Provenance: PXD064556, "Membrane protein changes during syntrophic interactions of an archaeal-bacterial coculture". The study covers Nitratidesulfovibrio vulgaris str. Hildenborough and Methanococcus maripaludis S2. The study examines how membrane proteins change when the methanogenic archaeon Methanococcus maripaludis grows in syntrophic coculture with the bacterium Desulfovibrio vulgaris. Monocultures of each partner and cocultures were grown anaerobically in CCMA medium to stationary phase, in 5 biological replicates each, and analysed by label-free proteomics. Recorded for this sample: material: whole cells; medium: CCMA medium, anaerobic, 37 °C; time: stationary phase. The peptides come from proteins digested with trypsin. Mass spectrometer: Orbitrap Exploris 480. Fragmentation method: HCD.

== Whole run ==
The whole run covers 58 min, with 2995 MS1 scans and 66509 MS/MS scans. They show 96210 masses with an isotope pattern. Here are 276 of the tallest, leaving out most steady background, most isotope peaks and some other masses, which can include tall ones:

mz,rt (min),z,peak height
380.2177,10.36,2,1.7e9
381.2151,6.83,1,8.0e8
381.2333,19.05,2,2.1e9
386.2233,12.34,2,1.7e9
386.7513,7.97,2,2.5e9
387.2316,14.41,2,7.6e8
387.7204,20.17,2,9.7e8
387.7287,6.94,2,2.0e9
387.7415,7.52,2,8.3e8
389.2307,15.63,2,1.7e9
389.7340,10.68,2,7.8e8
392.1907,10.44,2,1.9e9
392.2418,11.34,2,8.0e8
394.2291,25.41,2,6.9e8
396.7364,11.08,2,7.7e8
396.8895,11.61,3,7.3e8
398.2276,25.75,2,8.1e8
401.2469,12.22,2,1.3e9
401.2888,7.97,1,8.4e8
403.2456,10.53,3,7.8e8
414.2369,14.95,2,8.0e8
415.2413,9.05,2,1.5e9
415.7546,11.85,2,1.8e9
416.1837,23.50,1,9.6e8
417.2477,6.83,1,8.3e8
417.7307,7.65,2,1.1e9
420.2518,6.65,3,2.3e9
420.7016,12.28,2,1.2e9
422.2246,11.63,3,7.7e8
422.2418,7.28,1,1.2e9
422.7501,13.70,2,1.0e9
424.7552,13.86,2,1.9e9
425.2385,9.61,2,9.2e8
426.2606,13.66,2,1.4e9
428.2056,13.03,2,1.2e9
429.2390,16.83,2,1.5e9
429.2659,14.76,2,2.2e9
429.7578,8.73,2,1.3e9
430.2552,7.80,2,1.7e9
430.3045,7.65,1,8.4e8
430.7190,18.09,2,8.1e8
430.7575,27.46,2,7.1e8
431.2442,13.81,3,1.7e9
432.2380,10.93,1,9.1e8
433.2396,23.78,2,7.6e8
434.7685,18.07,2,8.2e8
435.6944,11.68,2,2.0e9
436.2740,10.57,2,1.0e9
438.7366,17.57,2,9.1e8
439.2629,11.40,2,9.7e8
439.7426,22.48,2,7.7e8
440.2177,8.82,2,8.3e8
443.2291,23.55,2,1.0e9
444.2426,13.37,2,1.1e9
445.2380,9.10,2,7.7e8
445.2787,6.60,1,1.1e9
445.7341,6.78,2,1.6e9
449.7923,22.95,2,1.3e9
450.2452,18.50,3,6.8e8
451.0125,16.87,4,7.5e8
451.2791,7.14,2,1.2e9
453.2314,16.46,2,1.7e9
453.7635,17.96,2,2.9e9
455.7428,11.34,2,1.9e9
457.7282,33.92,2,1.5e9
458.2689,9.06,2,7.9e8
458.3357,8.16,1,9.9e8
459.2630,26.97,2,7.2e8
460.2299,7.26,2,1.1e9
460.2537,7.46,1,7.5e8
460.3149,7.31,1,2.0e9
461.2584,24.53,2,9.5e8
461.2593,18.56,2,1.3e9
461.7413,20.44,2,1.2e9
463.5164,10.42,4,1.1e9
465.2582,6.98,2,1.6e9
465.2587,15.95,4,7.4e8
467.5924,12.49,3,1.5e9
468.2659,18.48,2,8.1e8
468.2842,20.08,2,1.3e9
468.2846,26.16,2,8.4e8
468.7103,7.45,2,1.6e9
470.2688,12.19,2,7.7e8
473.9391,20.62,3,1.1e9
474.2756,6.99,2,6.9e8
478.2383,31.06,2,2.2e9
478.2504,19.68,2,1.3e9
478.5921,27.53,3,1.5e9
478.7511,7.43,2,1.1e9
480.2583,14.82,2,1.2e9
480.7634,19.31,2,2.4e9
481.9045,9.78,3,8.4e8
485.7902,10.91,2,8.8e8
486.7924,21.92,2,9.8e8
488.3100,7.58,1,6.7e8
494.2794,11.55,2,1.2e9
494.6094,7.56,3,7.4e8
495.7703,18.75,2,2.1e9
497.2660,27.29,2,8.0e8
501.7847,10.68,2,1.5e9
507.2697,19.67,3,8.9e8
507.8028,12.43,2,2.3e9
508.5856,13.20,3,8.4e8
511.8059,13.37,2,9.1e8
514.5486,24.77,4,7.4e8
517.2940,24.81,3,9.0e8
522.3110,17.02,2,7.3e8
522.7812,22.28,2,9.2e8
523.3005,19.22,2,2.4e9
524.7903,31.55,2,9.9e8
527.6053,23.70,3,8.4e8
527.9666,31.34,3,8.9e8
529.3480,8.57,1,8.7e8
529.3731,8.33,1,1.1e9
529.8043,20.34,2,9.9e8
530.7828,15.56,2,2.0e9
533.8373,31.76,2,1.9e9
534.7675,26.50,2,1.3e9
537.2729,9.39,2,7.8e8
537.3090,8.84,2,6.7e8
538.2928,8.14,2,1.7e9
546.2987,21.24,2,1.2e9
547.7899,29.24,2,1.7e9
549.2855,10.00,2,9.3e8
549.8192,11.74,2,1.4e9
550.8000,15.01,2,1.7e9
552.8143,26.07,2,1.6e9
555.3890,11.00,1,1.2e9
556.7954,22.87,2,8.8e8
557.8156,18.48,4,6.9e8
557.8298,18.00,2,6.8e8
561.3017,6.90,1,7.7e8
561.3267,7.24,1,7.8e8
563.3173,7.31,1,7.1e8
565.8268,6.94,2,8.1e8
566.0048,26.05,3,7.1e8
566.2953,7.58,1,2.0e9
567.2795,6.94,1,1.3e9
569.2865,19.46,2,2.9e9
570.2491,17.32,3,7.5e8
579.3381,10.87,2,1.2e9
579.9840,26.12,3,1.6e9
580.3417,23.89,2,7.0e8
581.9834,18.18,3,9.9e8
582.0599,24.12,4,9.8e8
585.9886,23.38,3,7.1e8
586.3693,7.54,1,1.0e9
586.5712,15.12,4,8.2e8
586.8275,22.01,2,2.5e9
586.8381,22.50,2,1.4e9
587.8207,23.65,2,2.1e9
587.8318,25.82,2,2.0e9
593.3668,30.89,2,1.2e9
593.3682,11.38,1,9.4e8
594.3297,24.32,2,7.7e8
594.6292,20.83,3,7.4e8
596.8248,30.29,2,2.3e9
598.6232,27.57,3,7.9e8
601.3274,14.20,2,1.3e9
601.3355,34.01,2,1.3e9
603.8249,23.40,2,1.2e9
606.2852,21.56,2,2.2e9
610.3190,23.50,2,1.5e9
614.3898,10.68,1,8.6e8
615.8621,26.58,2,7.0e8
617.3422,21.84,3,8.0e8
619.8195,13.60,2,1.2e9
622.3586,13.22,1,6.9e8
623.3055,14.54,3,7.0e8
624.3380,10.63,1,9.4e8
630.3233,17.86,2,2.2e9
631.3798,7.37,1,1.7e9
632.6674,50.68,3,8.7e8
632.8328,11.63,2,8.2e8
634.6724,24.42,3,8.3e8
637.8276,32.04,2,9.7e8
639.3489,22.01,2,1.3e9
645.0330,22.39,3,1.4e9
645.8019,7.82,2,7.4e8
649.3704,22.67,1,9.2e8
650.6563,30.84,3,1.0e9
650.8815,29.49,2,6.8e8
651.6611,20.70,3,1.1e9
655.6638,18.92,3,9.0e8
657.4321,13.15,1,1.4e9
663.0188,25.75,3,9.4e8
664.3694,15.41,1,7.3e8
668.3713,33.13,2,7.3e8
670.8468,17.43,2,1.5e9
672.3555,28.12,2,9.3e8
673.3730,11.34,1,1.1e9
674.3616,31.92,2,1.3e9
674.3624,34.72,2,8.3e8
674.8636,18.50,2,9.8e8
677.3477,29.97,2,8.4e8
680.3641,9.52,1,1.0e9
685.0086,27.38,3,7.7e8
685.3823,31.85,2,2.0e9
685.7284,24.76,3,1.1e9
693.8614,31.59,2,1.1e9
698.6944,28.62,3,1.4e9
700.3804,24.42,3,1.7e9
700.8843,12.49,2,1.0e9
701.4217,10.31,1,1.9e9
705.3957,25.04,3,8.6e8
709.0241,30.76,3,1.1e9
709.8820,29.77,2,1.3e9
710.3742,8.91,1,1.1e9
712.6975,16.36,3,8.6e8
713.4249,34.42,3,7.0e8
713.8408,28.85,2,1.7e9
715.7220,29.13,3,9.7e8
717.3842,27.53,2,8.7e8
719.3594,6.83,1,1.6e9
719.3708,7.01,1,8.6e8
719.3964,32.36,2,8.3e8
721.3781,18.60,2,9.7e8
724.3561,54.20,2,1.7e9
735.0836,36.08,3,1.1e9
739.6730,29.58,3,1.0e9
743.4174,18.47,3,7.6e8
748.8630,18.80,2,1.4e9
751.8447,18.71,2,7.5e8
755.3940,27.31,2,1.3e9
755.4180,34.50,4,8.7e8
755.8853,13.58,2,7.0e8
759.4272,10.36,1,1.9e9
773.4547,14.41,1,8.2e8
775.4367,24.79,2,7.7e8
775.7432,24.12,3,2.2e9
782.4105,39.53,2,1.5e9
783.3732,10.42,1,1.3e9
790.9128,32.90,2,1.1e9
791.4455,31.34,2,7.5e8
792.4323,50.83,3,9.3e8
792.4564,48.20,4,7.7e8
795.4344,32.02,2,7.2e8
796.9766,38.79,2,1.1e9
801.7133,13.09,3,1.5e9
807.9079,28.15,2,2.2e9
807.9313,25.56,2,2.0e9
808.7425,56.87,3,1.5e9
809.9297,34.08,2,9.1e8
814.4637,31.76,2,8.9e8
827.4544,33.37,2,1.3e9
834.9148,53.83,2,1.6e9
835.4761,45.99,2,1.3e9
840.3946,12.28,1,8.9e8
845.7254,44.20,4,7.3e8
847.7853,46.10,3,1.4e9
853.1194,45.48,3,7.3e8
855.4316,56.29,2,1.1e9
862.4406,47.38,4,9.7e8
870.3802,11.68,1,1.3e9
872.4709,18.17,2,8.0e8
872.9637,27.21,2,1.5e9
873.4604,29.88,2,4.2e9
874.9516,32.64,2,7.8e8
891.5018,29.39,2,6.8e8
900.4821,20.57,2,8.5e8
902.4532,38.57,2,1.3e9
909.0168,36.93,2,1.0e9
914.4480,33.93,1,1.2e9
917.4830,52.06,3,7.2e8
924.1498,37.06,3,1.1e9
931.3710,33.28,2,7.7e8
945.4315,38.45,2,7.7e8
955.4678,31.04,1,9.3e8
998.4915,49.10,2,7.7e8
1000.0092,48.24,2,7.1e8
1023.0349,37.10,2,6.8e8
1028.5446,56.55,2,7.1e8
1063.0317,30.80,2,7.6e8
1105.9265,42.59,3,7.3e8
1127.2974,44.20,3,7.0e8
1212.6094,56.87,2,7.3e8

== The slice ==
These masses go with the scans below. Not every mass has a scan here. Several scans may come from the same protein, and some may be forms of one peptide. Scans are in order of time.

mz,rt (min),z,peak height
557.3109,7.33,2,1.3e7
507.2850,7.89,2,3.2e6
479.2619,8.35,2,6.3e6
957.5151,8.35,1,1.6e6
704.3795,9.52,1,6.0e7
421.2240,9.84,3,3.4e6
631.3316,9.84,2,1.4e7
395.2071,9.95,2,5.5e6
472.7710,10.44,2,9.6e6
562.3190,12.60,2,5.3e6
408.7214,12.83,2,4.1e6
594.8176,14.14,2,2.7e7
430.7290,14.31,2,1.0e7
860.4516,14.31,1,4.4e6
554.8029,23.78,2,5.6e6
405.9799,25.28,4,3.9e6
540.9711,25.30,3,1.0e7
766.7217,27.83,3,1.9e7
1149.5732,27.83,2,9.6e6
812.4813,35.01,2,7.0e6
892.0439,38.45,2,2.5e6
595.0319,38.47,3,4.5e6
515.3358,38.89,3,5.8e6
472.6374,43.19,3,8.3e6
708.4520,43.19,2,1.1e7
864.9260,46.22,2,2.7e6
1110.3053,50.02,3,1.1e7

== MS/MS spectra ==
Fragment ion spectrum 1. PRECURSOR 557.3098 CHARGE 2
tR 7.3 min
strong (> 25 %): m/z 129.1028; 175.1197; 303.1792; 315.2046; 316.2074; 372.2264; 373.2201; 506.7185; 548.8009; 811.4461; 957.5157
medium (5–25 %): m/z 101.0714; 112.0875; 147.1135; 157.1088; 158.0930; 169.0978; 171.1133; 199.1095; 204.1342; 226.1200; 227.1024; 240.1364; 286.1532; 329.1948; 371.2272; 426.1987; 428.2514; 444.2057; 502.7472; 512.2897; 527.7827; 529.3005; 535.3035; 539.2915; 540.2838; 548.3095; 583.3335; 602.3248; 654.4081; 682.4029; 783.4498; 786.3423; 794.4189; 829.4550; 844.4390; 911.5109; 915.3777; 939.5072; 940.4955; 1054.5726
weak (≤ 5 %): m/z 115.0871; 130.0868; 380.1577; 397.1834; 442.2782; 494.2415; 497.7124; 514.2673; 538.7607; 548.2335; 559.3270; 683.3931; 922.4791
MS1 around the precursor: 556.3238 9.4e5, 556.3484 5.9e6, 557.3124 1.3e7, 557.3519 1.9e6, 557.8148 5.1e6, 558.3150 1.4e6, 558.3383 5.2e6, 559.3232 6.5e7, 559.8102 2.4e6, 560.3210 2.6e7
Candidate sequences: {"RQQVAVEQR": "90%"}
Annotated peaks:
- 101.0714: Imm-Q
- 112.0875: Imm-R-NH3
- 157.1088: y1-H2O
- 158.0930: y1-NH3
- 171.1133: internal VA
- 175.1197: y1
- 286.1532: y2-NH3
- 303.1792: y2
- 514.2673: y4-NH3
- 548.3095: parent-H2O++
- 548.8009: parent-NH3++
- 583.3335: b5
- 602.3248: y5
- 654.4081: a6
- 682.4029: b6
- 683.3931: y6-H2O
- 783.4498: a7
- 794.4189: b7-NH3
- 811.4461: b7
- 829.4550: y7
- 911.5109: a8
- 922.4791: b8-NH3
- 939.5072: b8
- 940.4955: y8-NH3
- 957.5157: y8

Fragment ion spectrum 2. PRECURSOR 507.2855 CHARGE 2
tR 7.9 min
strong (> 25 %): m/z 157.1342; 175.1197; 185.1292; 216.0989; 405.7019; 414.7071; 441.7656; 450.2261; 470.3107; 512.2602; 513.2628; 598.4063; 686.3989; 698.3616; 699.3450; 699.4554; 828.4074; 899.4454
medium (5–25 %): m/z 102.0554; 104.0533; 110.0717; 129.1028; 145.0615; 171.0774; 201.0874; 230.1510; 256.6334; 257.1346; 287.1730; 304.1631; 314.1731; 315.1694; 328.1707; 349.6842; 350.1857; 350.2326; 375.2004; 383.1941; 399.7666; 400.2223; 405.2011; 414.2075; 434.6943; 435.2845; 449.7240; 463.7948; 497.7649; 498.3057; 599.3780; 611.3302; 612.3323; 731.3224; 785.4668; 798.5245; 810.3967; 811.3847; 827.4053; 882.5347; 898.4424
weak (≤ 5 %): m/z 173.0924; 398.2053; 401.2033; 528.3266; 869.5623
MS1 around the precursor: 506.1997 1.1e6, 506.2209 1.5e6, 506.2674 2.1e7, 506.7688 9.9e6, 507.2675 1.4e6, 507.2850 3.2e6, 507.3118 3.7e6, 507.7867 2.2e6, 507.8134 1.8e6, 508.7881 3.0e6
Candidate sequences: {"MPVSAKPGAR": "90%"}
Annotated peaks:
- 104.0533: Imm-M
- 175.1197: y1
- 328.1707: b3
- 441.7656: y9++
- 528.3266: y5
- 686.3989: y7
- 785.4668: y8
Likely co-fragmented peptide: LAESVHAER, charge 2, m/z 506.27; its peaks: b2 185.1292, y2 304.1631, b3 314.1731, y3 375.2004, b4 401.2033, y4 512.2602, y5 611.3302, y6 698.3616, y7 827.4053, y8 898.4424

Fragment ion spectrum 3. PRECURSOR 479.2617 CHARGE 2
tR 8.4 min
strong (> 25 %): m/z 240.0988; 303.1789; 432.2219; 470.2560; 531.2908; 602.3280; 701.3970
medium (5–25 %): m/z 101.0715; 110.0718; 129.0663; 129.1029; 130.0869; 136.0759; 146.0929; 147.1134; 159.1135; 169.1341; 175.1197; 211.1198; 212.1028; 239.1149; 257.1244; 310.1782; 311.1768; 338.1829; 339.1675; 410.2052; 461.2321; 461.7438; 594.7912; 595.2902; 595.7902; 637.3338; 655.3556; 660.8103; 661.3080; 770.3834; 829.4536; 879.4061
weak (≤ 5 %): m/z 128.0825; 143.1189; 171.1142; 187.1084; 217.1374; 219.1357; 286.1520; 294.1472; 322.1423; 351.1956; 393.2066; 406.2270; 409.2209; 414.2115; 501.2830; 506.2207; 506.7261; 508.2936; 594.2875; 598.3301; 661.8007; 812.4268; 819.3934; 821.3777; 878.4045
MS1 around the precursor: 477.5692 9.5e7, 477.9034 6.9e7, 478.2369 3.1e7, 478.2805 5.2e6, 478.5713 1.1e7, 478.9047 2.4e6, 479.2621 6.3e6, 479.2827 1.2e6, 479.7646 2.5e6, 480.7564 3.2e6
Against scan 1, the neutral mass is about 156.10 Da lighter. Recurring here: scan 1's y1, y2, y5 and y7.
Candidate sequences: {"QQVAVEQR": "99%"}
Annotated peaks:
- 101.0715: a1
- 143.1189: internal VA-CO
- 171.1142: internal VA
- 175.1197: y1
- 239.1149: b2-H2O
- 240.0988: b2-NH3
- 257.1244: b2
- 286.1520: y2-NH3
- 303.1789: y2
- 338.1829: b3-H2O
- 339.1675: b3-NH3
- 406.2270: y7-H2O++
- 409.2209: b4-H2O
- 410.2052: b4-NH3
- 414.2115: y3-H2O
- 432.2219: y3
- 470.2560: parent-H2O++
- 508.2936: b5-H2O
- 531.2908: y4
- 602.3280: y5
- 637.3338: b6-H2O
- 701.3970: y6
- 812.4268: y7-NH3
- 829.4536: y7
Likely co-fragmented peptide: SVDGPPQTR, charge 2, m/z 478.75; its peaks: b2 187.1084, y4 501.2830, y5 598.3301, y6 655.3556, y7 770.3834

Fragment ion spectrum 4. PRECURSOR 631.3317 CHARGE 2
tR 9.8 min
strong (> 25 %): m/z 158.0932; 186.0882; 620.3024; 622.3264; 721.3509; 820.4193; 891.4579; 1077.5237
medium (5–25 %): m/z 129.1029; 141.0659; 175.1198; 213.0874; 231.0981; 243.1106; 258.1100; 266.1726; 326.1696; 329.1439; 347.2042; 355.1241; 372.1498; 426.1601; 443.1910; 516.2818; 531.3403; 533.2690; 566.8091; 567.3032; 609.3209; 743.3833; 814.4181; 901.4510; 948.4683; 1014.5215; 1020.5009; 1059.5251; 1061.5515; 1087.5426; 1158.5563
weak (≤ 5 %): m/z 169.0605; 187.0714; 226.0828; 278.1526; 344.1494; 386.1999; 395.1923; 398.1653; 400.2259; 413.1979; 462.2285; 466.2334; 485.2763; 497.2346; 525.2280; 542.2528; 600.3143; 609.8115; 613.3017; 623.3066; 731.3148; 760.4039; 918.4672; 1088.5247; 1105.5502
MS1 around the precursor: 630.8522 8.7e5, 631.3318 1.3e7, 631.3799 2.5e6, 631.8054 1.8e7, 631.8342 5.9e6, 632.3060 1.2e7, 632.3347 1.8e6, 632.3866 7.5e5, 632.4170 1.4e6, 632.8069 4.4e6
Candidate sequences: {"ETLSAGGDRVTR": "99%"}
Annotated peaks:
- 158.0932: y1-NH3
- 175.1198: y1
- 213.0874: b2-H2O
- 231.0981: b2
- 326.1696: b3-H2O
- 413.1979: b4-H2O
- 516.2818: y10++
- 531.3403: y4
- 566.8091: y11++
- 622.3264: parent-H2O++
- 731.3148: b8
- 743.3833: y7-NH3
- 760.4039: y7
- 814.4181: y8-NH3
- 901.4510: y9-NH3
- 918.4672: y9
- 1014.5215: y10-NH3
- 1087.5426: b11
Likely co-fragmented peptide: NAGEAVTSADTAR, charge 2, m/z 631.80; its peaks: b2 186.0882, b3 243.1106, y3 347.2042, b4 372.1498, b5 443.1910, y4 462.2285, y5 533.2690, y6 620.3024, y7 721.3509, y8 820.4193, y9 891.4579, y10 1020.5009, y11 1077.5237

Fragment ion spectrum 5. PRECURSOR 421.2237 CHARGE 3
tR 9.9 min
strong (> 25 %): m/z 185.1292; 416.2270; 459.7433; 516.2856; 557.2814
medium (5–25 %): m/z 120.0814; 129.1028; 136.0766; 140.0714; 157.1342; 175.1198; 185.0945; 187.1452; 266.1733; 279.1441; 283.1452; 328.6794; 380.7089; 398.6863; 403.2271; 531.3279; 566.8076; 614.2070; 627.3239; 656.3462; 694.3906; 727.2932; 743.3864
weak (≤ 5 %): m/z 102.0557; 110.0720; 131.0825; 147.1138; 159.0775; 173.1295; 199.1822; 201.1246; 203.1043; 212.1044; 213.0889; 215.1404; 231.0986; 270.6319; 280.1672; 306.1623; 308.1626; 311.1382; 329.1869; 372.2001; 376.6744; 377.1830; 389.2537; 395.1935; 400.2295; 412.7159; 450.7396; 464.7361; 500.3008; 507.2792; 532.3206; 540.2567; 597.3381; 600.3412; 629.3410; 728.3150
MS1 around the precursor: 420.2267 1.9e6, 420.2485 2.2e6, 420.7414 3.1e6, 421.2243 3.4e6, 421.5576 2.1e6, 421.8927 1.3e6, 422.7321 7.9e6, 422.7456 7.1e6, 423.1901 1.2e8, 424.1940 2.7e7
The same neutral mass as scan 4, at another charge and at about the same time. Shared peaks include that scan's b2, y1, y10++ and y11++.
Candidate sequences: {"ETLSAGGDRVTR": "99%"}
Annotated peaks:
- 102.0557: a1
- 131.0825: internal SA-CO
- 159.0775: internal SA
- 173.1295: internal LS-CO
- 175.1198: y1
- 187.1452: internal TL-CO
- 201.1246: internal LS
- 203.1043: a2
- 213.0889: b2-H2O
- 215.1404: internal TL
- 231.0986: b2
- 266.1733: y4++
- 380.7089: y7++
- 416.2270: y8++
- 450.7396: y9-H2O++
- 459.7433: y9++
- 507.2792: y10-H2O++
- 516.2856: y10++
- 566.8076: y11++
- 629.3410: y5-NH3
- 743.3864: y7-NH3

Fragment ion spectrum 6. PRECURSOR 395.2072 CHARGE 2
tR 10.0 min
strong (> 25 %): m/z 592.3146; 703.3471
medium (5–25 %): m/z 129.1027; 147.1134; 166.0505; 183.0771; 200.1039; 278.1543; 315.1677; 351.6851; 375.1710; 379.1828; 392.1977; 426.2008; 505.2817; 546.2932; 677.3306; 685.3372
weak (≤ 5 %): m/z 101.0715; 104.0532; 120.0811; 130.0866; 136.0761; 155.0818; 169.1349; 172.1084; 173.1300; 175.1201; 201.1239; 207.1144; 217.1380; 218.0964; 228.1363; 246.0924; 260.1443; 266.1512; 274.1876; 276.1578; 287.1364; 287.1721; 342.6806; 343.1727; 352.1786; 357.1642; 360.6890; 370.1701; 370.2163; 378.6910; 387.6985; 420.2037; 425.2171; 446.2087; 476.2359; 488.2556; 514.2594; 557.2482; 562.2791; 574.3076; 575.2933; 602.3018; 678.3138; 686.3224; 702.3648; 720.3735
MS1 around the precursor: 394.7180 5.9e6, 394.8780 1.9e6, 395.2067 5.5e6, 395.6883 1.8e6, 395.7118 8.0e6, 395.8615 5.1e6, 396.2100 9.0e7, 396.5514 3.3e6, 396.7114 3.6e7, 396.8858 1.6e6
Candidate sequences: no confident match

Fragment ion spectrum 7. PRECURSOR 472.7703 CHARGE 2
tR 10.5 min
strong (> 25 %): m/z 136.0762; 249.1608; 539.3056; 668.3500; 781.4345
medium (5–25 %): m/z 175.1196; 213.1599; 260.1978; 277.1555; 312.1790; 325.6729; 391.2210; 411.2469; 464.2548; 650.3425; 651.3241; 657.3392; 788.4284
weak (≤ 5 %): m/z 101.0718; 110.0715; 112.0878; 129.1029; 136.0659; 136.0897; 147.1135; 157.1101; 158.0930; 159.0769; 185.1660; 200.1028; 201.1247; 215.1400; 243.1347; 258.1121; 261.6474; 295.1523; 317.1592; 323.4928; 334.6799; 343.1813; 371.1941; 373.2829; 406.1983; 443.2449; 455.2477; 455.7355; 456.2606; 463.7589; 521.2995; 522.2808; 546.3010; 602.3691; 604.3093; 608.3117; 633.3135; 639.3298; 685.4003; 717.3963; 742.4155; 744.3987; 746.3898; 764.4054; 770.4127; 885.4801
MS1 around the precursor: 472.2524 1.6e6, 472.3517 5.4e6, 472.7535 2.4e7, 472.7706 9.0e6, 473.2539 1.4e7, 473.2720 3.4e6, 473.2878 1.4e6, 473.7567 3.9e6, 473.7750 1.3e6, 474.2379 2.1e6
Candidate sequences: {"RGELNSLR": "70%"}
Annotated peaks:
- 112.0878: Imm-R-NH3
- 157.1101: y1-H2O
- 158.0930: y1-NH3
- 175.1196: y1
- 343.1813: b3
- 456.2606: b4
- 463.7589: parent-H2O++
- 464.2548: parent-NH3++
- 602.3691: y5
- 639.3298: b6-H2O
- 657.3392: b6
- 770.4127: b7
- 788.4284: y7
Likely co-fragmented peptide: YLEQVHR, charge 2, m/z 472.75; its peaks: b2 277.1555, y2 312.1790, b3 406.1983, y3 411.2469, y4 539.3056, y5 668.3500, y6 781.4345

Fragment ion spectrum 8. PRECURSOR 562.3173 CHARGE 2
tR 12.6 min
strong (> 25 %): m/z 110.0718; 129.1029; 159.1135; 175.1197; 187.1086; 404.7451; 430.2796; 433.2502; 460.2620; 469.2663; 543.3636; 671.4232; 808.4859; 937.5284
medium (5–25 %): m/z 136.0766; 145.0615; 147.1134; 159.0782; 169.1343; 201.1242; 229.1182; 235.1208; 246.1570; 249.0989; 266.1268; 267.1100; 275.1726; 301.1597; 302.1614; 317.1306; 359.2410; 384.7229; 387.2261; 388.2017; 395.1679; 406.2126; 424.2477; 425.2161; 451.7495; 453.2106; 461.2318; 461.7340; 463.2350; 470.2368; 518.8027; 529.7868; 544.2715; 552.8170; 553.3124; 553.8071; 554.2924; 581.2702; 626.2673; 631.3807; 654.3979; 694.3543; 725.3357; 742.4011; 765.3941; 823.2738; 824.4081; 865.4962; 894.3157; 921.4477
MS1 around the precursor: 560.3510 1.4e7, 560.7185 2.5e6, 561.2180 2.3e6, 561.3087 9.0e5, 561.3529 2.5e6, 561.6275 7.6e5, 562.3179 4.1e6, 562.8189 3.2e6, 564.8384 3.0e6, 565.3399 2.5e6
Candidate sequences: {"SVEHQIAIAR": "99%"}
Annotated peaks:
- 110.0718: Imm-H
- 159.1135: a2
- 175.1197: y1
- 187.1086: b2
- 201.1242: internal VE-CO
- 229.1182: internal VE
- 246.1570: y2
- 249.0989: internal EH-H2O
- 266.1268: internal HQ
- 267.1100: internal EH
- 359.2410: y3
- 395.1679: internal EHQ
- 404.7451: y7++
- 425.2161: a4
- 430.2796: y4
- 453.2106: b4
- 460.2620: y8-H2O++
- 469.2663: y8++
- 518.8027: y9++
- 543.3636: y5
- 553.3124: parent-H2O++
- 553.8071: parent-NH3++
- 581.2702: b5
- 654.3979: y6-NH3
- 671.4232: y6
- 694.3543: b6
- 765.3941: b7
- 808.4859: y7
- 937.5284: y8

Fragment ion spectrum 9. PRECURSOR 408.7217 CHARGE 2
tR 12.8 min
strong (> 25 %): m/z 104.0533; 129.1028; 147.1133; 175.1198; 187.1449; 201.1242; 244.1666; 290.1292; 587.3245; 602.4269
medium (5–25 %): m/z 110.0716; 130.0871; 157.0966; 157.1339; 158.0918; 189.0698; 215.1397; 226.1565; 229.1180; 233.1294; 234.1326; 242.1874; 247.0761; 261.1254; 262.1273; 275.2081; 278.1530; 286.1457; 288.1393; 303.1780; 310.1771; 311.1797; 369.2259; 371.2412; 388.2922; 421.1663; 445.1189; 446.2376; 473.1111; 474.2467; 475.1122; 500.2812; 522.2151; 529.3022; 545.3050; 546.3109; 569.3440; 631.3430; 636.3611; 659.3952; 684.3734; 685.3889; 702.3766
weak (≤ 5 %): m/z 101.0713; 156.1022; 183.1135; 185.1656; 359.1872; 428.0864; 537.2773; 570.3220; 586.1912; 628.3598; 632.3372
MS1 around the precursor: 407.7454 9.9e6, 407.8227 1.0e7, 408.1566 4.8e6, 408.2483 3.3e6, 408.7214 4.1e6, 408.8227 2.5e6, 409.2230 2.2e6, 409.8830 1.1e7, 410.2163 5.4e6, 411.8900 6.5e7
Candidate sequences: {"MGVAVDPK": "99%"}
Annotated peaks:
- 104.0533: Imm-M
- 129.1028: y1-H2O
- 130.0871: y1-NH3
- 147.1133: y1
- 189.0698: b2
- 226.1565: y2-H2O
- 244.1666: y2
- 288.1393: b3
- 529.3022: y5
- 628.3598: y6
- 685.3889: y7

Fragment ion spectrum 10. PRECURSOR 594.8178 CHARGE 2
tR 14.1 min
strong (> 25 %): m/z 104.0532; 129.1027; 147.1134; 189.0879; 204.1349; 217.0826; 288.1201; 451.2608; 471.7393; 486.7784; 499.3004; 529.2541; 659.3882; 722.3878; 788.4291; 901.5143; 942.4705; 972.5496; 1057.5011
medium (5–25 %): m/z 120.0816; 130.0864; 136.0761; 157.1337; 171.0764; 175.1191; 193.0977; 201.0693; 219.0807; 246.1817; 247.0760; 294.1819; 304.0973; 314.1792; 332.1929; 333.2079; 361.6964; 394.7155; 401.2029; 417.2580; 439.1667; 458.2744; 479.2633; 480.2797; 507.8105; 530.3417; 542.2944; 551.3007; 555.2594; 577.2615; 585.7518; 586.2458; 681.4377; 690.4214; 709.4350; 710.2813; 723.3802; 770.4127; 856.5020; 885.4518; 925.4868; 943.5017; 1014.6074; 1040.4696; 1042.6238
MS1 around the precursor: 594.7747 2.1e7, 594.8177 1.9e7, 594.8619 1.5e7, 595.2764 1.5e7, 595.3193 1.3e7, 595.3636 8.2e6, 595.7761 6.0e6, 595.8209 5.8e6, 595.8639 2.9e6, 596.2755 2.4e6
Candidate sequences: {"SEALEELNKR": "99%"}
Annotated peaks:
- 175.1191: y1
- 189.0879: a2
- 217.0826: b2
- 288.1201: b3
- 394.7155: y6++
- 401.2029: b4
- 417.2580: y3
- 451.2608: y7++
- 486.7784: y8++
- 530.3417: y4
- 542.2944: y9-H2O++
- 551.3007: y9++
- 659.3882: y5
- 770.4127: y6-H2O
- 788.4291: y6
- 901.5143: y7
- 972.5496: y8
Likely co-fragmented peptide: MDGYKDFQGK, charge 2, m/z 594.77; its peaks: y1 147.1134, y2 204.1349, b2 247.0760, b3 304.0973, y3 332.1929, y4 479.2633, b6 710.2813, y6 722.3878, y7 885.4518, y8 942.4705, y9 1057.5011

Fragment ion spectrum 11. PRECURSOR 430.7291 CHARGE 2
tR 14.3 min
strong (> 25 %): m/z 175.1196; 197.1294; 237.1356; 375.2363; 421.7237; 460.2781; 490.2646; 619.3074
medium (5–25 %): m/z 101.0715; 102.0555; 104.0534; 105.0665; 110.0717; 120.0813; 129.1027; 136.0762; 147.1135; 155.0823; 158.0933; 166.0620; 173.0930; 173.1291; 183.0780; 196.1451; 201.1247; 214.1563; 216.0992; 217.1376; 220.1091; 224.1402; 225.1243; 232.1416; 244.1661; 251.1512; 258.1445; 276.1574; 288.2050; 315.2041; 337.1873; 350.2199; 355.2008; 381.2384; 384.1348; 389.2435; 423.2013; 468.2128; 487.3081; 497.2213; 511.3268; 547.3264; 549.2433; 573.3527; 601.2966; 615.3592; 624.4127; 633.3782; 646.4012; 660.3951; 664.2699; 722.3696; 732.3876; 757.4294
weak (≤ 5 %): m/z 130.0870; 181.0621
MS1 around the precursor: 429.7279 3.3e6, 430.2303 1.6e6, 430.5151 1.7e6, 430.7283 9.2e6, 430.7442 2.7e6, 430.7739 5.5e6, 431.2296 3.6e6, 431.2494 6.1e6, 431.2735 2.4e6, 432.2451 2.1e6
Candidate sequences: {"QLEDSLR": "99%"}
Annotated peaks:
- 101.0715: a1
- 102.0555: Imm-E
- 158.0933: y1-NH3
- 175.1196: y1
- 214.1563: a2
- 224.1402: b2-H2O
- 225.1243: b2-NH3
- 288.2050: y2
- 375.2363: y3
- 421.7237: parent-H2O++
- 468.2128: b4-H2O
- 490.2646: y4
- 601.2966: y5-H2O
- 619.3074: y5
- 732.3876: y6
Likely co-fragmented peptide: VHLPVAPK, charge 2, m/z 430.77; its peaks: y1 147.1135, b2 237.1356, y2 244.1661, y3 315.2041, b3 350.2199, y5 511.3268, y6 624.4127

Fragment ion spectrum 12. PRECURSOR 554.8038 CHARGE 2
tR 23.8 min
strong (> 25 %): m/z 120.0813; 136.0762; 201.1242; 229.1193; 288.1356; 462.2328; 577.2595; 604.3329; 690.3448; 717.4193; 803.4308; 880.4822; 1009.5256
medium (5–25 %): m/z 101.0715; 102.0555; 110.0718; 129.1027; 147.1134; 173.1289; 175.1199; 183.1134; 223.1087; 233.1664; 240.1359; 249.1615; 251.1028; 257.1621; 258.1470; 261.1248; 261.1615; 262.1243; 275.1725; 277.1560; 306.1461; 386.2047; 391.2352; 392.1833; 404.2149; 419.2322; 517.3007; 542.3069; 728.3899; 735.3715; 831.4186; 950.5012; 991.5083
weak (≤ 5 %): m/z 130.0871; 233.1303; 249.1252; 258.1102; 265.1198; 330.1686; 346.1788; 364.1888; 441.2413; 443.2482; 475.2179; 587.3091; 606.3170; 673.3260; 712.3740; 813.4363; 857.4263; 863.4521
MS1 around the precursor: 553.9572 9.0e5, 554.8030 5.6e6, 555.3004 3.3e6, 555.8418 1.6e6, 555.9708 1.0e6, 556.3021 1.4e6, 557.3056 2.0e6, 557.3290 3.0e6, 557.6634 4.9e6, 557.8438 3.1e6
Candidate sequences: {"VEYLSLEQK": "99%"}
Annotated peaks:
- 101.0715: Imm-Q
- 102.0555: Imm-E
- 129.1027: y1-H2O
- 130.0871: y1-NH3
- 136.0762: Imm-Y
- 147.1134: y1
- 201.1242: a2
- 229.1193: b2
- 249.1615: internal YL-CO
- 257.1621: y2-H2O
- 258.1102: internal EQ
- 258.1470: y2-NH3
- 275.1725: y2
- 277.1560: internal YL
- 330.1686: internal SLE
- 364.1888: a3
- 386.2047: y3-H2O
- 392.1833: b3
- 404.2149: y3
- 517.3007: y4
- 587.3091: y5-NH3
- 604.3329: y5
- 717.4193: y6
- 863.4521: y7-NH3
- 880.4822: y7
- 991.5083: y8-H2O
- 1009.5256: y8

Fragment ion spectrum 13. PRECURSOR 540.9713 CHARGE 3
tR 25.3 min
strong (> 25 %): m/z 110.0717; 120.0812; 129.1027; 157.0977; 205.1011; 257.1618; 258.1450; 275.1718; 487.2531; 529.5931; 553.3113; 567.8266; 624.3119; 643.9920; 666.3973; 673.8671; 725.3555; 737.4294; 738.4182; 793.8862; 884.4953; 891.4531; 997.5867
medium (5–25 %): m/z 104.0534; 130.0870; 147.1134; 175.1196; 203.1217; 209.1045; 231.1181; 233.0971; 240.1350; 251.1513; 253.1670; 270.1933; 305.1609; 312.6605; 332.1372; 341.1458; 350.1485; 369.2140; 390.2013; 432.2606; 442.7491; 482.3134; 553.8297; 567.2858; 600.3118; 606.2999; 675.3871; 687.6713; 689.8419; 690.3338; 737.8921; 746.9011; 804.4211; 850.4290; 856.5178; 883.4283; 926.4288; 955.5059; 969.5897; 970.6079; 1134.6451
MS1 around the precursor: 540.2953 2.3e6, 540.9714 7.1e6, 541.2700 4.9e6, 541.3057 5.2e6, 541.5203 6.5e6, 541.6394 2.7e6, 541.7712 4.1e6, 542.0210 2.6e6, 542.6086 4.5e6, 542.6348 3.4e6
Candidate sequences: {"IRPADIAFLHPDQK": "99%"}
Annotated peaks:
- 110.0717: Imm-H
- 120.0812: Imm-F
- 129.1027: y1-H2O
- 130.0870: y1-NH3
- 147.1134: y1
- 175.1196: b3-H2O++
- 251.1513: internal LH
- 253.1670: b2-NH3
- 257.1618: y2-H2O
- 258.1450: y2-NH3
- 270.1933: b2
- 275.1718: y2
- 312.6605: y5++
- 341.1458: internal PDQ
- 350.1485: internal HPD
- 390.2013: y3
- 442.7491: b8++
- 487.2531: y4
- 553.3113: b5
- 567.8266: b10++
- 606.2999: y5-H2O
- 624.3119: y5
- 666.3973: b6
- 673.8671: b12++
- 737.4294: b7
- 737.8921: b13++
- 884.4953: b8
- 955.5059: y8
- 969.5897: a9
- 997.5867: b9
- 1134.6451: b10

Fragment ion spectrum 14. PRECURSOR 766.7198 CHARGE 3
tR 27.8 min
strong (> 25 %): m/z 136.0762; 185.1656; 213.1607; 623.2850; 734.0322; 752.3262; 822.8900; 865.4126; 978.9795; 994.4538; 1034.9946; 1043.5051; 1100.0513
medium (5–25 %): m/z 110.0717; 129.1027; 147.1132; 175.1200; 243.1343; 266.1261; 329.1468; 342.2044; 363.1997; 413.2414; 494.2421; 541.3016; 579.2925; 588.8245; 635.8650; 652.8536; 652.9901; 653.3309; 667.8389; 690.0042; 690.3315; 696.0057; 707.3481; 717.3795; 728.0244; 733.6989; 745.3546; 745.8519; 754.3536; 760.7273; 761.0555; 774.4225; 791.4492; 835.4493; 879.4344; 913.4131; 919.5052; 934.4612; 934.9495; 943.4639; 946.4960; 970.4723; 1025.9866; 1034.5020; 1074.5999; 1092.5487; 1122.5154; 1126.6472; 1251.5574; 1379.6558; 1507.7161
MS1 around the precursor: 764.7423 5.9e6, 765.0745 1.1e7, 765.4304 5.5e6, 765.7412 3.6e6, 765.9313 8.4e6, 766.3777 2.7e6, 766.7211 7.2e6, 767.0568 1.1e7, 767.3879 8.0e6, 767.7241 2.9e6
Candidate sequences: {"VLEAQLHQKEQEIEEMTSR": "99%"}
Annotated peaks:
- 110.0717: Imm-H
- 175.1200: y1
- 185.1656: a2
- 213.1607: b2
- 243.1343: internal LE
- 266.1261: internal HQ
- 329.1468: internal EAQ
- 342.2044: b3
- 363.1997: y3
- 413.2414: b4
- 494.2421: y4
- 541.3016: b5
- 588.8245: b10++
- 623.2850: y5
- 652.8536: b11++
- 652.9901: y16+++
- 690.3315: y11++
- 696.0057: y17+++
- 717.3795: b12++
- 733.6989: y18+++
- 734.0322: y18+++ 13C
- 745.3546: y12-H2O++
- 745.8519: y12-NH3++
- 752.3262: y6
- 754.3536: y12++
- 774.4225: b7-NH3
- 791.4492: b7
- 822.8900: y13++
- 865.4126: y7
- 879.4344: y14++
- 919.5052: b8
- 934.4612: y15-H2O++
- 934.9495: y15-NH3++
- 943.4639: y15++
- 970.4723: y16-NH3++
- 978.9795: y16++
- 994.4538: y8
- 1034.5020: y17-H2O++
- 1034.9946: y17-NH3++
- 1043.5051: y17++
- 1100.0513: y18++
- 1122.5154: y9
- 1251.5574: y10
- 1379.6558: y11
- 1507.7161: y12

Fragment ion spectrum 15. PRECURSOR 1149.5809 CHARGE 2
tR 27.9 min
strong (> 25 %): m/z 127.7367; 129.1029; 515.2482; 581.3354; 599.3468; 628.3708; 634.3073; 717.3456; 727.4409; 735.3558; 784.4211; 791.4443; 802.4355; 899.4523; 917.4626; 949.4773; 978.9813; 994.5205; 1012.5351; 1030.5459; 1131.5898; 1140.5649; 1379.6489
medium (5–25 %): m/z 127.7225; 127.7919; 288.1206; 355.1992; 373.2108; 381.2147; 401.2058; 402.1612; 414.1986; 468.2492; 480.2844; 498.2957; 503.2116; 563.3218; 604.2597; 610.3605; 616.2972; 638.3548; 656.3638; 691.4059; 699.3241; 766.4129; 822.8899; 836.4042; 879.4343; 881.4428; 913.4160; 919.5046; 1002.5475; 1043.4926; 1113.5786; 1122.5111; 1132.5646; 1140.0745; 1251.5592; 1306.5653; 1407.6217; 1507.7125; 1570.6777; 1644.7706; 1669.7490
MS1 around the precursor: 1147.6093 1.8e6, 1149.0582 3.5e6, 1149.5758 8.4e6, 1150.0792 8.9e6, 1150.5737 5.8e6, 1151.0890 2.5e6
Same neutral mass as scan 14, in a different charge state and at about the same time. Recurring here: scan 14's y9, y10, y11, y12, y13++, y14++, y16++ and y17++.
Candidate sequences: {"VLEAQLHQKEQEIEEMTSR": "90%"}
Annotated peaks:
- 791.4443: b7
- 822.8899: y13++
- 879.4343: y14++
- 919.5046: b8
- 978.9813: y16++
- 1043.4926: y17++
- 1122.5111: y9
- 1140.5649: parent-H2O++
- 1251.5592: y10
- 1379.6489: y11
- 1507.7125: y12
- 1644.7706: y13

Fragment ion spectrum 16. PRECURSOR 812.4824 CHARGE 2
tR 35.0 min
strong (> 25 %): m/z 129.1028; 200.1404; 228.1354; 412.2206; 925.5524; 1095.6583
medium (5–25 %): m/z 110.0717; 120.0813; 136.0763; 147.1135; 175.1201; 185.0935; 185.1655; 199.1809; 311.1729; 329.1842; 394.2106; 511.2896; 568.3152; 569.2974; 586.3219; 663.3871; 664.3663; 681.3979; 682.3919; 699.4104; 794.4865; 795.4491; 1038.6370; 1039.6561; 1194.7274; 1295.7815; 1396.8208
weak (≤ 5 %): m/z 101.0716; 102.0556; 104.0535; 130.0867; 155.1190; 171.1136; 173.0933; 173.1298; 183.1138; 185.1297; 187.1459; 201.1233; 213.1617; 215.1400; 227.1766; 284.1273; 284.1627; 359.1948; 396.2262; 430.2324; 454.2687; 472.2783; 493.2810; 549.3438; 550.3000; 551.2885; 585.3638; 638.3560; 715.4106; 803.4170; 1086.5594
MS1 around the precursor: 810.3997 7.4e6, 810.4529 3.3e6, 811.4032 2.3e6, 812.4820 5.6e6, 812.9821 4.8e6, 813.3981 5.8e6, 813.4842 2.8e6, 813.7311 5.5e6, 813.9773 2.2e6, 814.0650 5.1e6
Candidate sequences: {"NITTVGLIPGGAIIER": "99%"}
Annotated peaks:
- 102.0556: Imm-E
- 171.1136: internal GL
- 173.1298: internal TV-CO
- 175.1201: y1
- 183.1138: internal TV-H2O
- 185.1297: internal AI
- 187.1459: internal IT-CO
- 199.1809: internal LI-CO
- 200.1404: a2
- 201.1233: internal TV
- 215.1400: internal IT
- 227.1766: internal LI
- 228.1354: b2
- 311.1729: b3-H2O
- 329.1842: b3
- 359.1948: internal TTVG
- 396.2262: internal PGGAI
- 412.2206: b4-H2O
- 430.2324: b4
- 511.2896: b5-H2O
- 568.3152: b6-H2O
- 569.2974: b6-NH3
- 586.3219: b6
- 681.3979: b7-H2O
- 699.4104: b7
- 715.4106: y7
- 794.4865: b8-H2O
- 925.5524: y9
- 1038.6370: y10
- 1095.6583: y11
- 1194.7274: y12
- 1295.7815: y13
- 1396.8208: y14

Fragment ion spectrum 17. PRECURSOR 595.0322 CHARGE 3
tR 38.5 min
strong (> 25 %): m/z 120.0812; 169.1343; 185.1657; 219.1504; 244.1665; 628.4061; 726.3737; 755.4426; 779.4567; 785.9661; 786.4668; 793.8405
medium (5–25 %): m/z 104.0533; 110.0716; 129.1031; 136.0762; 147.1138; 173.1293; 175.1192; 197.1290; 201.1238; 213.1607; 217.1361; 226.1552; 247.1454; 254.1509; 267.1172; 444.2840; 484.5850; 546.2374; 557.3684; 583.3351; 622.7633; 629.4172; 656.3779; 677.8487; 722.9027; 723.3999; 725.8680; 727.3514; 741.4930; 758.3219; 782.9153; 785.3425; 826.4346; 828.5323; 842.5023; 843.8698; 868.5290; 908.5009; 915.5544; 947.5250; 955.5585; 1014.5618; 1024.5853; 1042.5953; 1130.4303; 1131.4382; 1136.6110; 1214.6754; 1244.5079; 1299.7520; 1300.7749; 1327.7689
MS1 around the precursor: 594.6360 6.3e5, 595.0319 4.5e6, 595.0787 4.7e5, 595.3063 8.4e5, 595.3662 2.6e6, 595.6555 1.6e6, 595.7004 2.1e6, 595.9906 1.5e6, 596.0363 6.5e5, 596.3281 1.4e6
Candidate sequences: {"VISLRGEISSLAISIPK": "99%"}
Annotated peaks:
- 129.1031: y1-H2O
- 147.1138: y1
- 185.1657: a2
- 213.1607: b2
- 226.1552: y2-H2O
- 244.1665: y2
- 444.2840: y4
- 557.3684: y5
- 628.4061: y6
- 741.4930: y7
- 755.4426: b7
- 785.9661: y15++
- 786.4668: y15++ 13C
- 842.5023: y16++
- 868.5290: b8
- 915.5544: y9
- 955.5585: b9
- 1024.5853: b10-H2O
- 1042.5953: b10
Likely co-fragmented peptide: VFVTAMDIEPVWHLK, charge 3, m/z 595.66; its peaks: b2 247.1454, y4 583.3351, y6 779.4567, y7 908.5009, y9 1136.6110

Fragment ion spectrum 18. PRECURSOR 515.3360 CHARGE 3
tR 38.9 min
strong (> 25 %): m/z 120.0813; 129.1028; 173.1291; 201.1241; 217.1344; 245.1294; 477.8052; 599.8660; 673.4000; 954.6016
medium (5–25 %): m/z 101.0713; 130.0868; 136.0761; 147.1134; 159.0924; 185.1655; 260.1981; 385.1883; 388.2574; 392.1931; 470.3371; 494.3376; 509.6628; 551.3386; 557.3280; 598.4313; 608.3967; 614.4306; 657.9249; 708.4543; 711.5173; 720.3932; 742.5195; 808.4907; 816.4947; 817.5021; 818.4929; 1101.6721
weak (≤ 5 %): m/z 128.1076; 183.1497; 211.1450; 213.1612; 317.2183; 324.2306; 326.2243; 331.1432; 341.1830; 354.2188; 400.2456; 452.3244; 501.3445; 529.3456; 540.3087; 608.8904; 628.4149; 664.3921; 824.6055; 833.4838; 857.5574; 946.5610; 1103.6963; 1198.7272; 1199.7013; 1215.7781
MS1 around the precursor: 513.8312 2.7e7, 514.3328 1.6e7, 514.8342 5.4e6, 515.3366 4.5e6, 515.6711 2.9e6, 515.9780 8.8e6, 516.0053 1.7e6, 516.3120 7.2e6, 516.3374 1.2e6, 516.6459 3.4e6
Candidate sequences: {"KTVLDYLLKPILK": "99%"}
Annotated peaks:
- 129.1028: y1-H2O
- 130.0868: y1-NH3
- 136.0761: Imm-Y
- 147.1134: y1
- 260.1981: y2
- 324.2306: internal PIL
- 452.3244: y4-H2O
- 470.3371: y4
- 494.3376: y8++
- 509.6628: parent-NH3+++
- 540.3087: b5-NH3
- 557.3280: b5
- 598.4313: y5
- 608.3967: y10++
- 657.9249: y11++
- 708.4543: y12++
- 711.5173: y6
- 720.3932: b6
- 824.6055: y7
- 833.4838: b7
- 946.5610: b8
- 1215.7781: y10
Likely co-fragmented peptide: TVFPFPDKLIAGLK, charge 3, m/z 515.98; its peaks: b2 201.1241, y3 317.2183, y4 388.2574, y5 501.3445, y6 614.4306, y7 742.5195, y9 954.6016, y10 1101.6721, y11 1198.7272

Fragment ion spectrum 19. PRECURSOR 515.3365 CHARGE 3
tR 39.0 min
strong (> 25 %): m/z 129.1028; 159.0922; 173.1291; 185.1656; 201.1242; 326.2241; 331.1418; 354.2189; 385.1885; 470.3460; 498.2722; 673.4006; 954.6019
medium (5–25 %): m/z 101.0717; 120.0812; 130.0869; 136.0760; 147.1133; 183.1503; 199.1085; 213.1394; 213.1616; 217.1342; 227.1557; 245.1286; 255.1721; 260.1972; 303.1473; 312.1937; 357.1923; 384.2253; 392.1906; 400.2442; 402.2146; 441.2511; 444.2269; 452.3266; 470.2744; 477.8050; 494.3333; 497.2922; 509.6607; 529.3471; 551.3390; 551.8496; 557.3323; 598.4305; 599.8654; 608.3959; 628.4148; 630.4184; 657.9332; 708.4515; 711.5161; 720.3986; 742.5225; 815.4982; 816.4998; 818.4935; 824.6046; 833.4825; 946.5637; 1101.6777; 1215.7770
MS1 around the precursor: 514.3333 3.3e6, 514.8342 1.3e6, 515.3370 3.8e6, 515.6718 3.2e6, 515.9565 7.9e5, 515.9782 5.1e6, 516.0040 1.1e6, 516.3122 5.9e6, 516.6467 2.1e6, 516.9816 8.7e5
Same precursor as scan 18 and at about the same time. The peaks in common include that scan's y5, y6, y7, y8++, y10, y10++, y11++ and y12++.
Candidate sequences: {"KTVLDYLLKPILK": "99%"}
Annotated peaks:
- 129.1028: y1-H2O
- 130.0869: y1-NH3
- 136.0760: Imm-Y
- 147.1133: y1
- 213.1394: b4-NH3++
- 227.1557: y4-NH3++
- 260.1972: y2
- 312.1937: b3-NH3
- 452.3266: y4-H2O
- 494.3333: y8++
- 509.6607: parent-NH3+++
- 551.8496: y9++
- 557.3323: b5
- 598.4305: y5
- 608.3959: y10++
- 657.9332: y11++
- 708.4515: y12++
- 711.5161: y6
- 720.3986: b6
- 824.6046: y7
- 833.4825: b7
- 946.5637: b8
- 1215.7770: y10

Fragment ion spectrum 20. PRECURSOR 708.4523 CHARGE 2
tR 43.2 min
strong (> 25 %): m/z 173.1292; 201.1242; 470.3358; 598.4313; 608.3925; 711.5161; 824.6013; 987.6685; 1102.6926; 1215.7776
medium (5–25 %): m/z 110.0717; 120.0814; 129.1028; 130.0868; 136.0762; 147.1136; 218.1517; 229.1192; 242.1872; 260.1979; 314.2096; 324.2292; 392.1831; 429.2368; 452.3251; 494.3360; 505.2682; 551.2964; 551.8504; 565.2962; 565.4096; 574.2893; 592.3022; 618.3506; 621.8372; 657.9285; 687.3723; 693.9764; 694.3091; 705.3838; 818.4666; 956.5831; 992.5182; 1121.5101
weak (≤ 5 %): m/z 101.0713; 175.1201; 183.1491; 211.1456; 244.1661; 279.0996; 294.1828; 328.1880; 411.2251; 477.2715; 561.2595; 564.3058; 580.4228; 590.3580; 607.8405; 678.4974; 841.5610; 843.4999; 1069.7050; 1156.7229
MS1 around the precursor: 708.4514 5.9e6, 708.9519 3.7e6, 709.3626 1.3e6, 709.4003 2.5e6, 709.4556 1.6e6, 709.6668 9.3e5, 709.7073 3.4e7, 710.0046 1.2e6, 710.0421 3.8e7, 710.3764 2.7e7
Relative to scan 18, this peptide measures about 128.10 Da lighter. The peaks in common include that scan's y4, y5, y6, y7, y8++, y10, y10++ and y11++. Shifted by that mass: that scan's b5 to 429.2368 (b4 here), b6 to 592.3022 (b5 here), b7 to 705.3838 (b6 here), b8 to 818.4666 (b7 here).
Candidate sequences: {"TVLDYLLKPILK": "99%"}
Annotated peaks:
- 129.1028: y1-H2O
- 130.0868: y1-NH3
- 136.0762: Imm-Y
- 147.1136: y1
- 173.1292: a2
- 183.1491: internal PI-CO
- 201.1242: b2
- 211.1456: internal PI
- 229.1192: internal LD
- 242.1872: y2-H2O
- 260.1979: y2
- 279.0996: internal DY
- 314.2096: b3
- 324.2292: internal PIL
- 328.1880: internal VLD
- 392.1831: internal LDY
- 411.2251: b4-H2O
- 429.2368: b4
- 452.3251: y4-H2O
- 470.3358: y4
- 494.3360: y8++
- 505.2682: internal LDYL
- 551.8504: y9++
- 564.3058: a5
- 574.2893: b5-H2O
- 592.3022: b5
- 598.4313: y5
- 608.3925: y10++
- 657.9285: y11++
- 687.3723: b6-H2O
- 705.3838: b6
- 711.5161: y6
- 818.4666: b7
- 824.6013: y7
- 987.6685: y8
- 1102.6926: y9
- 1215.7776: y10

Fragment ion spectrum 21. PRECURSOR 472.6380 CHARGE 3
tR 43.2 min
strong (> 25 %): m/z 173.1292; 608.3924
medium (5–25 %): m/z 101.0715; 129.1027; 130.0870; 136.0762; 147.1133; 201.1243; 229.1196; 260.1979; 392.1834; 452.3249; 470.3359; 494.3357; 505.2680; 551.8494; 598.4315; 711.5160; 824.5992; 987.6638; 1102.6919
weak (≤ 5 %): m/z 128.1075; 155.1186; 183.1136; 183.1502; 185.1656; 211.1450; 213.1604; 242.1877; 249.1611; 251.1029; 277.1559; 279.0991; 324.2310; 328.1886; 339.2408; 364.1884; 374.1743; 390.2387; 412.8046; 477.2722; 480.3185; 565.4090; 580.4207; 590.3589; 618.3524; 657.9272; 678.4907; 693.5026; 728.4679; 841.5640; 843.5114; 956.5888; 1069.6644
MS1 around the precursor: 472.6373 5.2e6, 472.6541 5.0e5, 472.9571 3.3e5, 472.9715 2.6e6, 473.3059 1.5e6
The same neutral mass as scan 20, in a different charge state and at about the same time. The peaks in common include scan 20's y6, y7, y8, y8++, y9, y9++, y10++ and y11++.
Candidate sequences: {"TVLDYLLKPILK": "99%"}
Annotated peaks:
- 129.1027: y1-H2O
- 130.0870: y1-NH3
- 136.0762: Imm-Y
- 147.1133: y1
- 173.1292: a2
- 183.1136: b2-H2O
- 183.1502: internal PI-CO
- 185.1656: internal VL-CO
- 201.1243: b2
- 211.1450: internal PI
- 213.1604: internal VL
- 229.1196: internal LD
- 242.1877: y2-H2O
- 249.1611: internal YL-CO
- 251.1029: internal DY-CO
- 260.1979: y2
- 277.1559: internal YL
- 279.0991: internal DY
- 324.2310: internal PIL
- 328.1886: internal VLD
- 339.2408: internal LKP
- 390.2387: internal YLL
- 392.1834: internal LDY
- 412.8046: y7++
- 452.3249: y4-H2O
- 470.3359: y4
- 494.3357: y8++
- 505.2680: internal LDYL
- 551.8494: y9++
- 598.4315: y5
- 608.3924: y10++
- 657.9272: y11++
- 711.5160: y6
- 824.5992: y7
- 987.6638: y8
- 1102.6919: y9

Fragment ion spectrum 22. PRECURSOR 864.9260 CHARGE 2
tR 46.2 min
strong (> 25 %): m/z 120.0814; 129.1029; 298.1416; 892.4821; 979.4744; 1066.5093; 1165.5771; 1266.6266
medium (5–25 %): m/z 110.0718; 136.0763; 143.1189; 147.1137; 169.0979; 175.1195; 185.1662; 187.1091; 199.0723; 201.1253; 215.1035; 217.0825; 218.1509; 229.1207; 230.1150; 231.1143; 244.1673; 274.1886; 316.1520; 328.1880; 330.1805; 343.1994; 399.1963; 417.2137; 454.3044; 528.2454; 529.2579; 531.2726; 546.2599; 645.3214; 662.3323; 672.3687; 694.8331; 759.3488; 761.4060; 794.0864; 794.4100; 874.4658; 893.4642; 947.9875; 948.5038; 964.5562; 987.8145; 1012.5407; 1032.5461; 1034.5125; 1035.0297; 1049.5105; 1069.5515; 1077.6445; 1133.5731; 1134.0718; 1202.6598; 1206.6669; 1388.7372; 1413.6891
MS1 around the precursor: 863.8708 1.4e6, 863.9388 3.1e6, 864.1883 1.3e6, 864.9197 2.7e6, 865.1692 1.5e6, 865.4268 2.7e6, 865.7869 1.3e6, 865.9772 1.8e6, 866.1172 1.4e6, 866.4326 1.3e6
Candidate sequences: {"ESVFTVSSMVNMLER": "99%"}
Annotated peaks:
- 120.0814: Imm-F
- 169.0979: internal SV-H2O
- 175.1195: y1
- 187.1091: internal SV
- 199.0723: b2-H2O
- 201.1253: internal TV
- 217.0825: b2
- 298.1416: b3-H2O
- 316.1520: b3
- 546.2599: b5-H2O
- 645.3214: b6-H2O
- 662.3323: y5
- 761.4060: y6
- 979.4744: y8
- 1049.5105: b10-H2O
- 1066.5093: y9
- 1165.5771: y10
- 1266.6266: y11
- 1413.6891: y12

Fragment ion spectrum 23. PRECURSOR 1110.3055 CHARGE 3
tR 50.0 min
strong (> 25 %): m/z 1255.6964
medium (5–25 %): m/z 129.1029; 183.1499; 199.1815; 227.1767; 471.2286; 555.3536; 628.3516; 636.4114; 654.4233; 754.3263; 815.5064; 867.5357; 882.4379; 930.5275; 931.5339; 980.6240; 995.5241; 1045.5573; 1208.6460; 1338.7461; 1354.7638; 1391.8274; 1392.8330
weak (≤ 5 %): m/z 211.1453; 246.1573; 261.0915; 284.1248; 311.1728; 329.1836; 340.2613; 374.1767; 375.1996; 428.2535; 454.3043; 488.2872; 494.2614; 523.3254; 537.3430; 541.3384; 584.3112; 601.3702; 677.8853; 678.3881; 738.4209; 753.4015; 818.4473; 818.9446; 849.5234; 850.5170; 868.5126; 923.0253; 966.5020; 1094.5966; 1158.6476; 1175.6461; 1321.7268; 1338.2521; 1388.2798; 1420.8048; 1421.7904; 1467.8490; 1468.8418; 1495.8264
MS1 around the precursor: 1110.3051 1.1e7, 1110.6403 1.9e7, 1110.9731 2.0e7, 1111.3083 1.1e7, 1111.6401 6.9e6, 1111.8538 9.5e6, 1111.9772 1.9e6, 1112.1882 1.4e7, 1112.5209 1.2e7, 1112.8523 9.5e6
Candidate sequences: {"LIINTVGGVIKPGEPIMEIVPLDDTLLIEAR": "99%"}
Annotated peaks:
- 183.1499: internal PI-CO
- 199.1815: a2
- 211.1453: internal PI
- 227.1767: b2
- 246.1573: y2
- 261.0915: internal ME
- 284.1248: internal PGE
- 311.1728: internal INT-H2O
- 329.1836: internal INT
- 340.2613: b3
- 374.1767: internal IME
- 375.1996: y3
- 428.2535: internal INTV
- 454.3043: b4
- 471.2286: internal EPIM
- 488.2872: y4
- 494.2614: internal PGEPI
- 537.3430: b5-H2O
- 555.3536: b5
- 584.3112: internal PIMEI
- 601.3702: y5
- 628.3516: y11++
- 636.4114: b6-H2O
- 654.4233: b6
- 677.8853: y12++
- 678.3881: y12++ 13C
- 815.5064: y7
- 849.5234: b9-H2O
- 867.5357: b9
- 923.0253: b18-NH3++
- 930.5275: y8
- 931.5339: b18++
- 980.6240: b10
- 1045.5573: y9
- 1158.6476: y10
- 1255.6964: y11
- 1338.2521: y25++
- 1354.7638: y12
- 1391.8274: b14
- 1392.8330: b14 13C
- 1467.8490: y13
- 1468.8418: b28-H2O++

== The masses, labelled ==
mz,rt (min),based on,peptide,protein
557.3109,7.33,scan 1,RQQVAVEQR,"Type I secretion membrane fusion protein, HlyD family (Q72DB1)"
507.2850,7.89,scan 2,MPVSAKPGAR,flgI
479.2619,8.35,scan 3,QQVAVEQR,"Type I secretion membrane fusion protein, HlyD family (Q72DB1)"
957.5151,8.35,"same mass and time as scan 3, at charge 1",QQVAVEQR,"Type I secretion membrane fusion protein, HlyD family (Q72DB1)"
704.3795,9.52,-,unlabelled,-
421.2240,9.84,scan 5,ETLSAGGDRVTR,"Type I secretion membrane fusion protein, HlyD family (Q72DB1)"
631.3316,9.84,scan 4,ETLSAGGDRVTR,"Type I secretion membrane fusion protein, HlyD family (Q72DB1)"
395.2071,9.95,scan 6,unlabelled,-
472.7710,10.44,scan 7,RGELNSLR (uncertain),"Type I secretion membrane fusion protein, HlyD family (Q72DB1), if the peptide is right"
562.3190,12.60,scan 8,SVEHQIAIAR,"Type I secretion membrane fusion protein, HlyD family (Q72DB1)"
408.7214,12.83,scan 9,MGVAVDPK,flgI
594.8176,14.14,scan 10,SEALEELNKR,"Type I secretion membrane fusion protein, HlyD family (Q72DB1)"
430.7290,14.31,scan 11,QLEDSLR,"Type I secretion membrane fusion protein, HlyD family (Q72DB1)"
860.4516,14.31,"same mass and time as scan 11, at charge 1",QLEDSLR,"Type I secretion membrane fusion protein, HlyD family (Q72DB1)"
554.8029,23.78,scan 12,VEYLSLEQK,"Type I secretion membrane fusion protein, HlyD family (Q72DB1)"
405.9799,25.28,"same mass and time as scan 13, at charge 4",IRPADIAFLHPDQK,"Type I secretion membrane fusion protein, HlyD family (Q72DB1)"
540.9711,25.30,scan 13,IRPADIAFLHPDQK,"Type I secretion membrane fusion protein, HlyD family (Q72DB1)"
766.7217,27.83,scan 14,VLEAQLHQKEQEIEEMTSR,"Type I secretion membrane fusion protein, HlyD family (Q72DB1)"
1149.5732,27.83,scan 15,VLEAQLHQKEQEIEEMTSR,"Type I secretion membrane fusion protein, HlyD family (Q72DB1)"
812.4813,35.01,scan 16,NITTVGLIPGGAIIER,flgI
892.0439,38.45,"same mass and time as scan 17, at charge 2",VISLRGEISSLAISIPK,"Type I secretion membrane fusion protein, HlyD family (Q72DB1)"
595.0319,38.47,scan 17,VISLRGEISSLAISIPK,"Type I secretion membrane fusion protein, HlyD family (Q72DB1)"
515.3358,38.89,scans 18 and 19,KTVLDYLLKPILK,"Type I secretion membrane fusion protein, HlyD family (Q72DB1)"
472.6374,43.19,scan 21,TVLDYLLKPILK,"Type I secretion membrane fusion protein, HlyD family (Q72DB1)"
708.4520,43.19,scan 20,TVLDYLLKPILK,"Type I secretion membrane fusion protein, HlyD family (Q72DB1)"
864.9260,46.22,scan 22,ESVFTVSSMVNMLER,flgI
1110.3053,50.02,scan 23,LIINTVGGVIKPGEPIMEIVPLDDTLLIEAR,"Type I secretion membrane fusion protein, HlyD family (Q72DB1)"

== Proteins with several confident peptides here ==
- Scans 1, 3, 4, 5, 8, 10, 11, 12, 13, 14, 15, 17, 18, 19, 20, 21 and 23: 13 peptides of Type I secretion membrane fusion protein, HlyD family (DVU_1018, Q72DB1, Nitratidesulfovibrio vulgaris). These scans cover residues 102-111, 146-173, 176-182, 203-228, 249-258, 267-278, 292-336 and 408-420 of its 429 residues. Scan 7 may belong here too.
- Scans 2, 9, 16 and 22: 4 peptides of Flagellar P-ring protein (flgI, Q72EQ3, Nitratidesulfovibrio vulgaris). These scans cover residues 58-80, 96-105 and 161-176 of its 366 residues.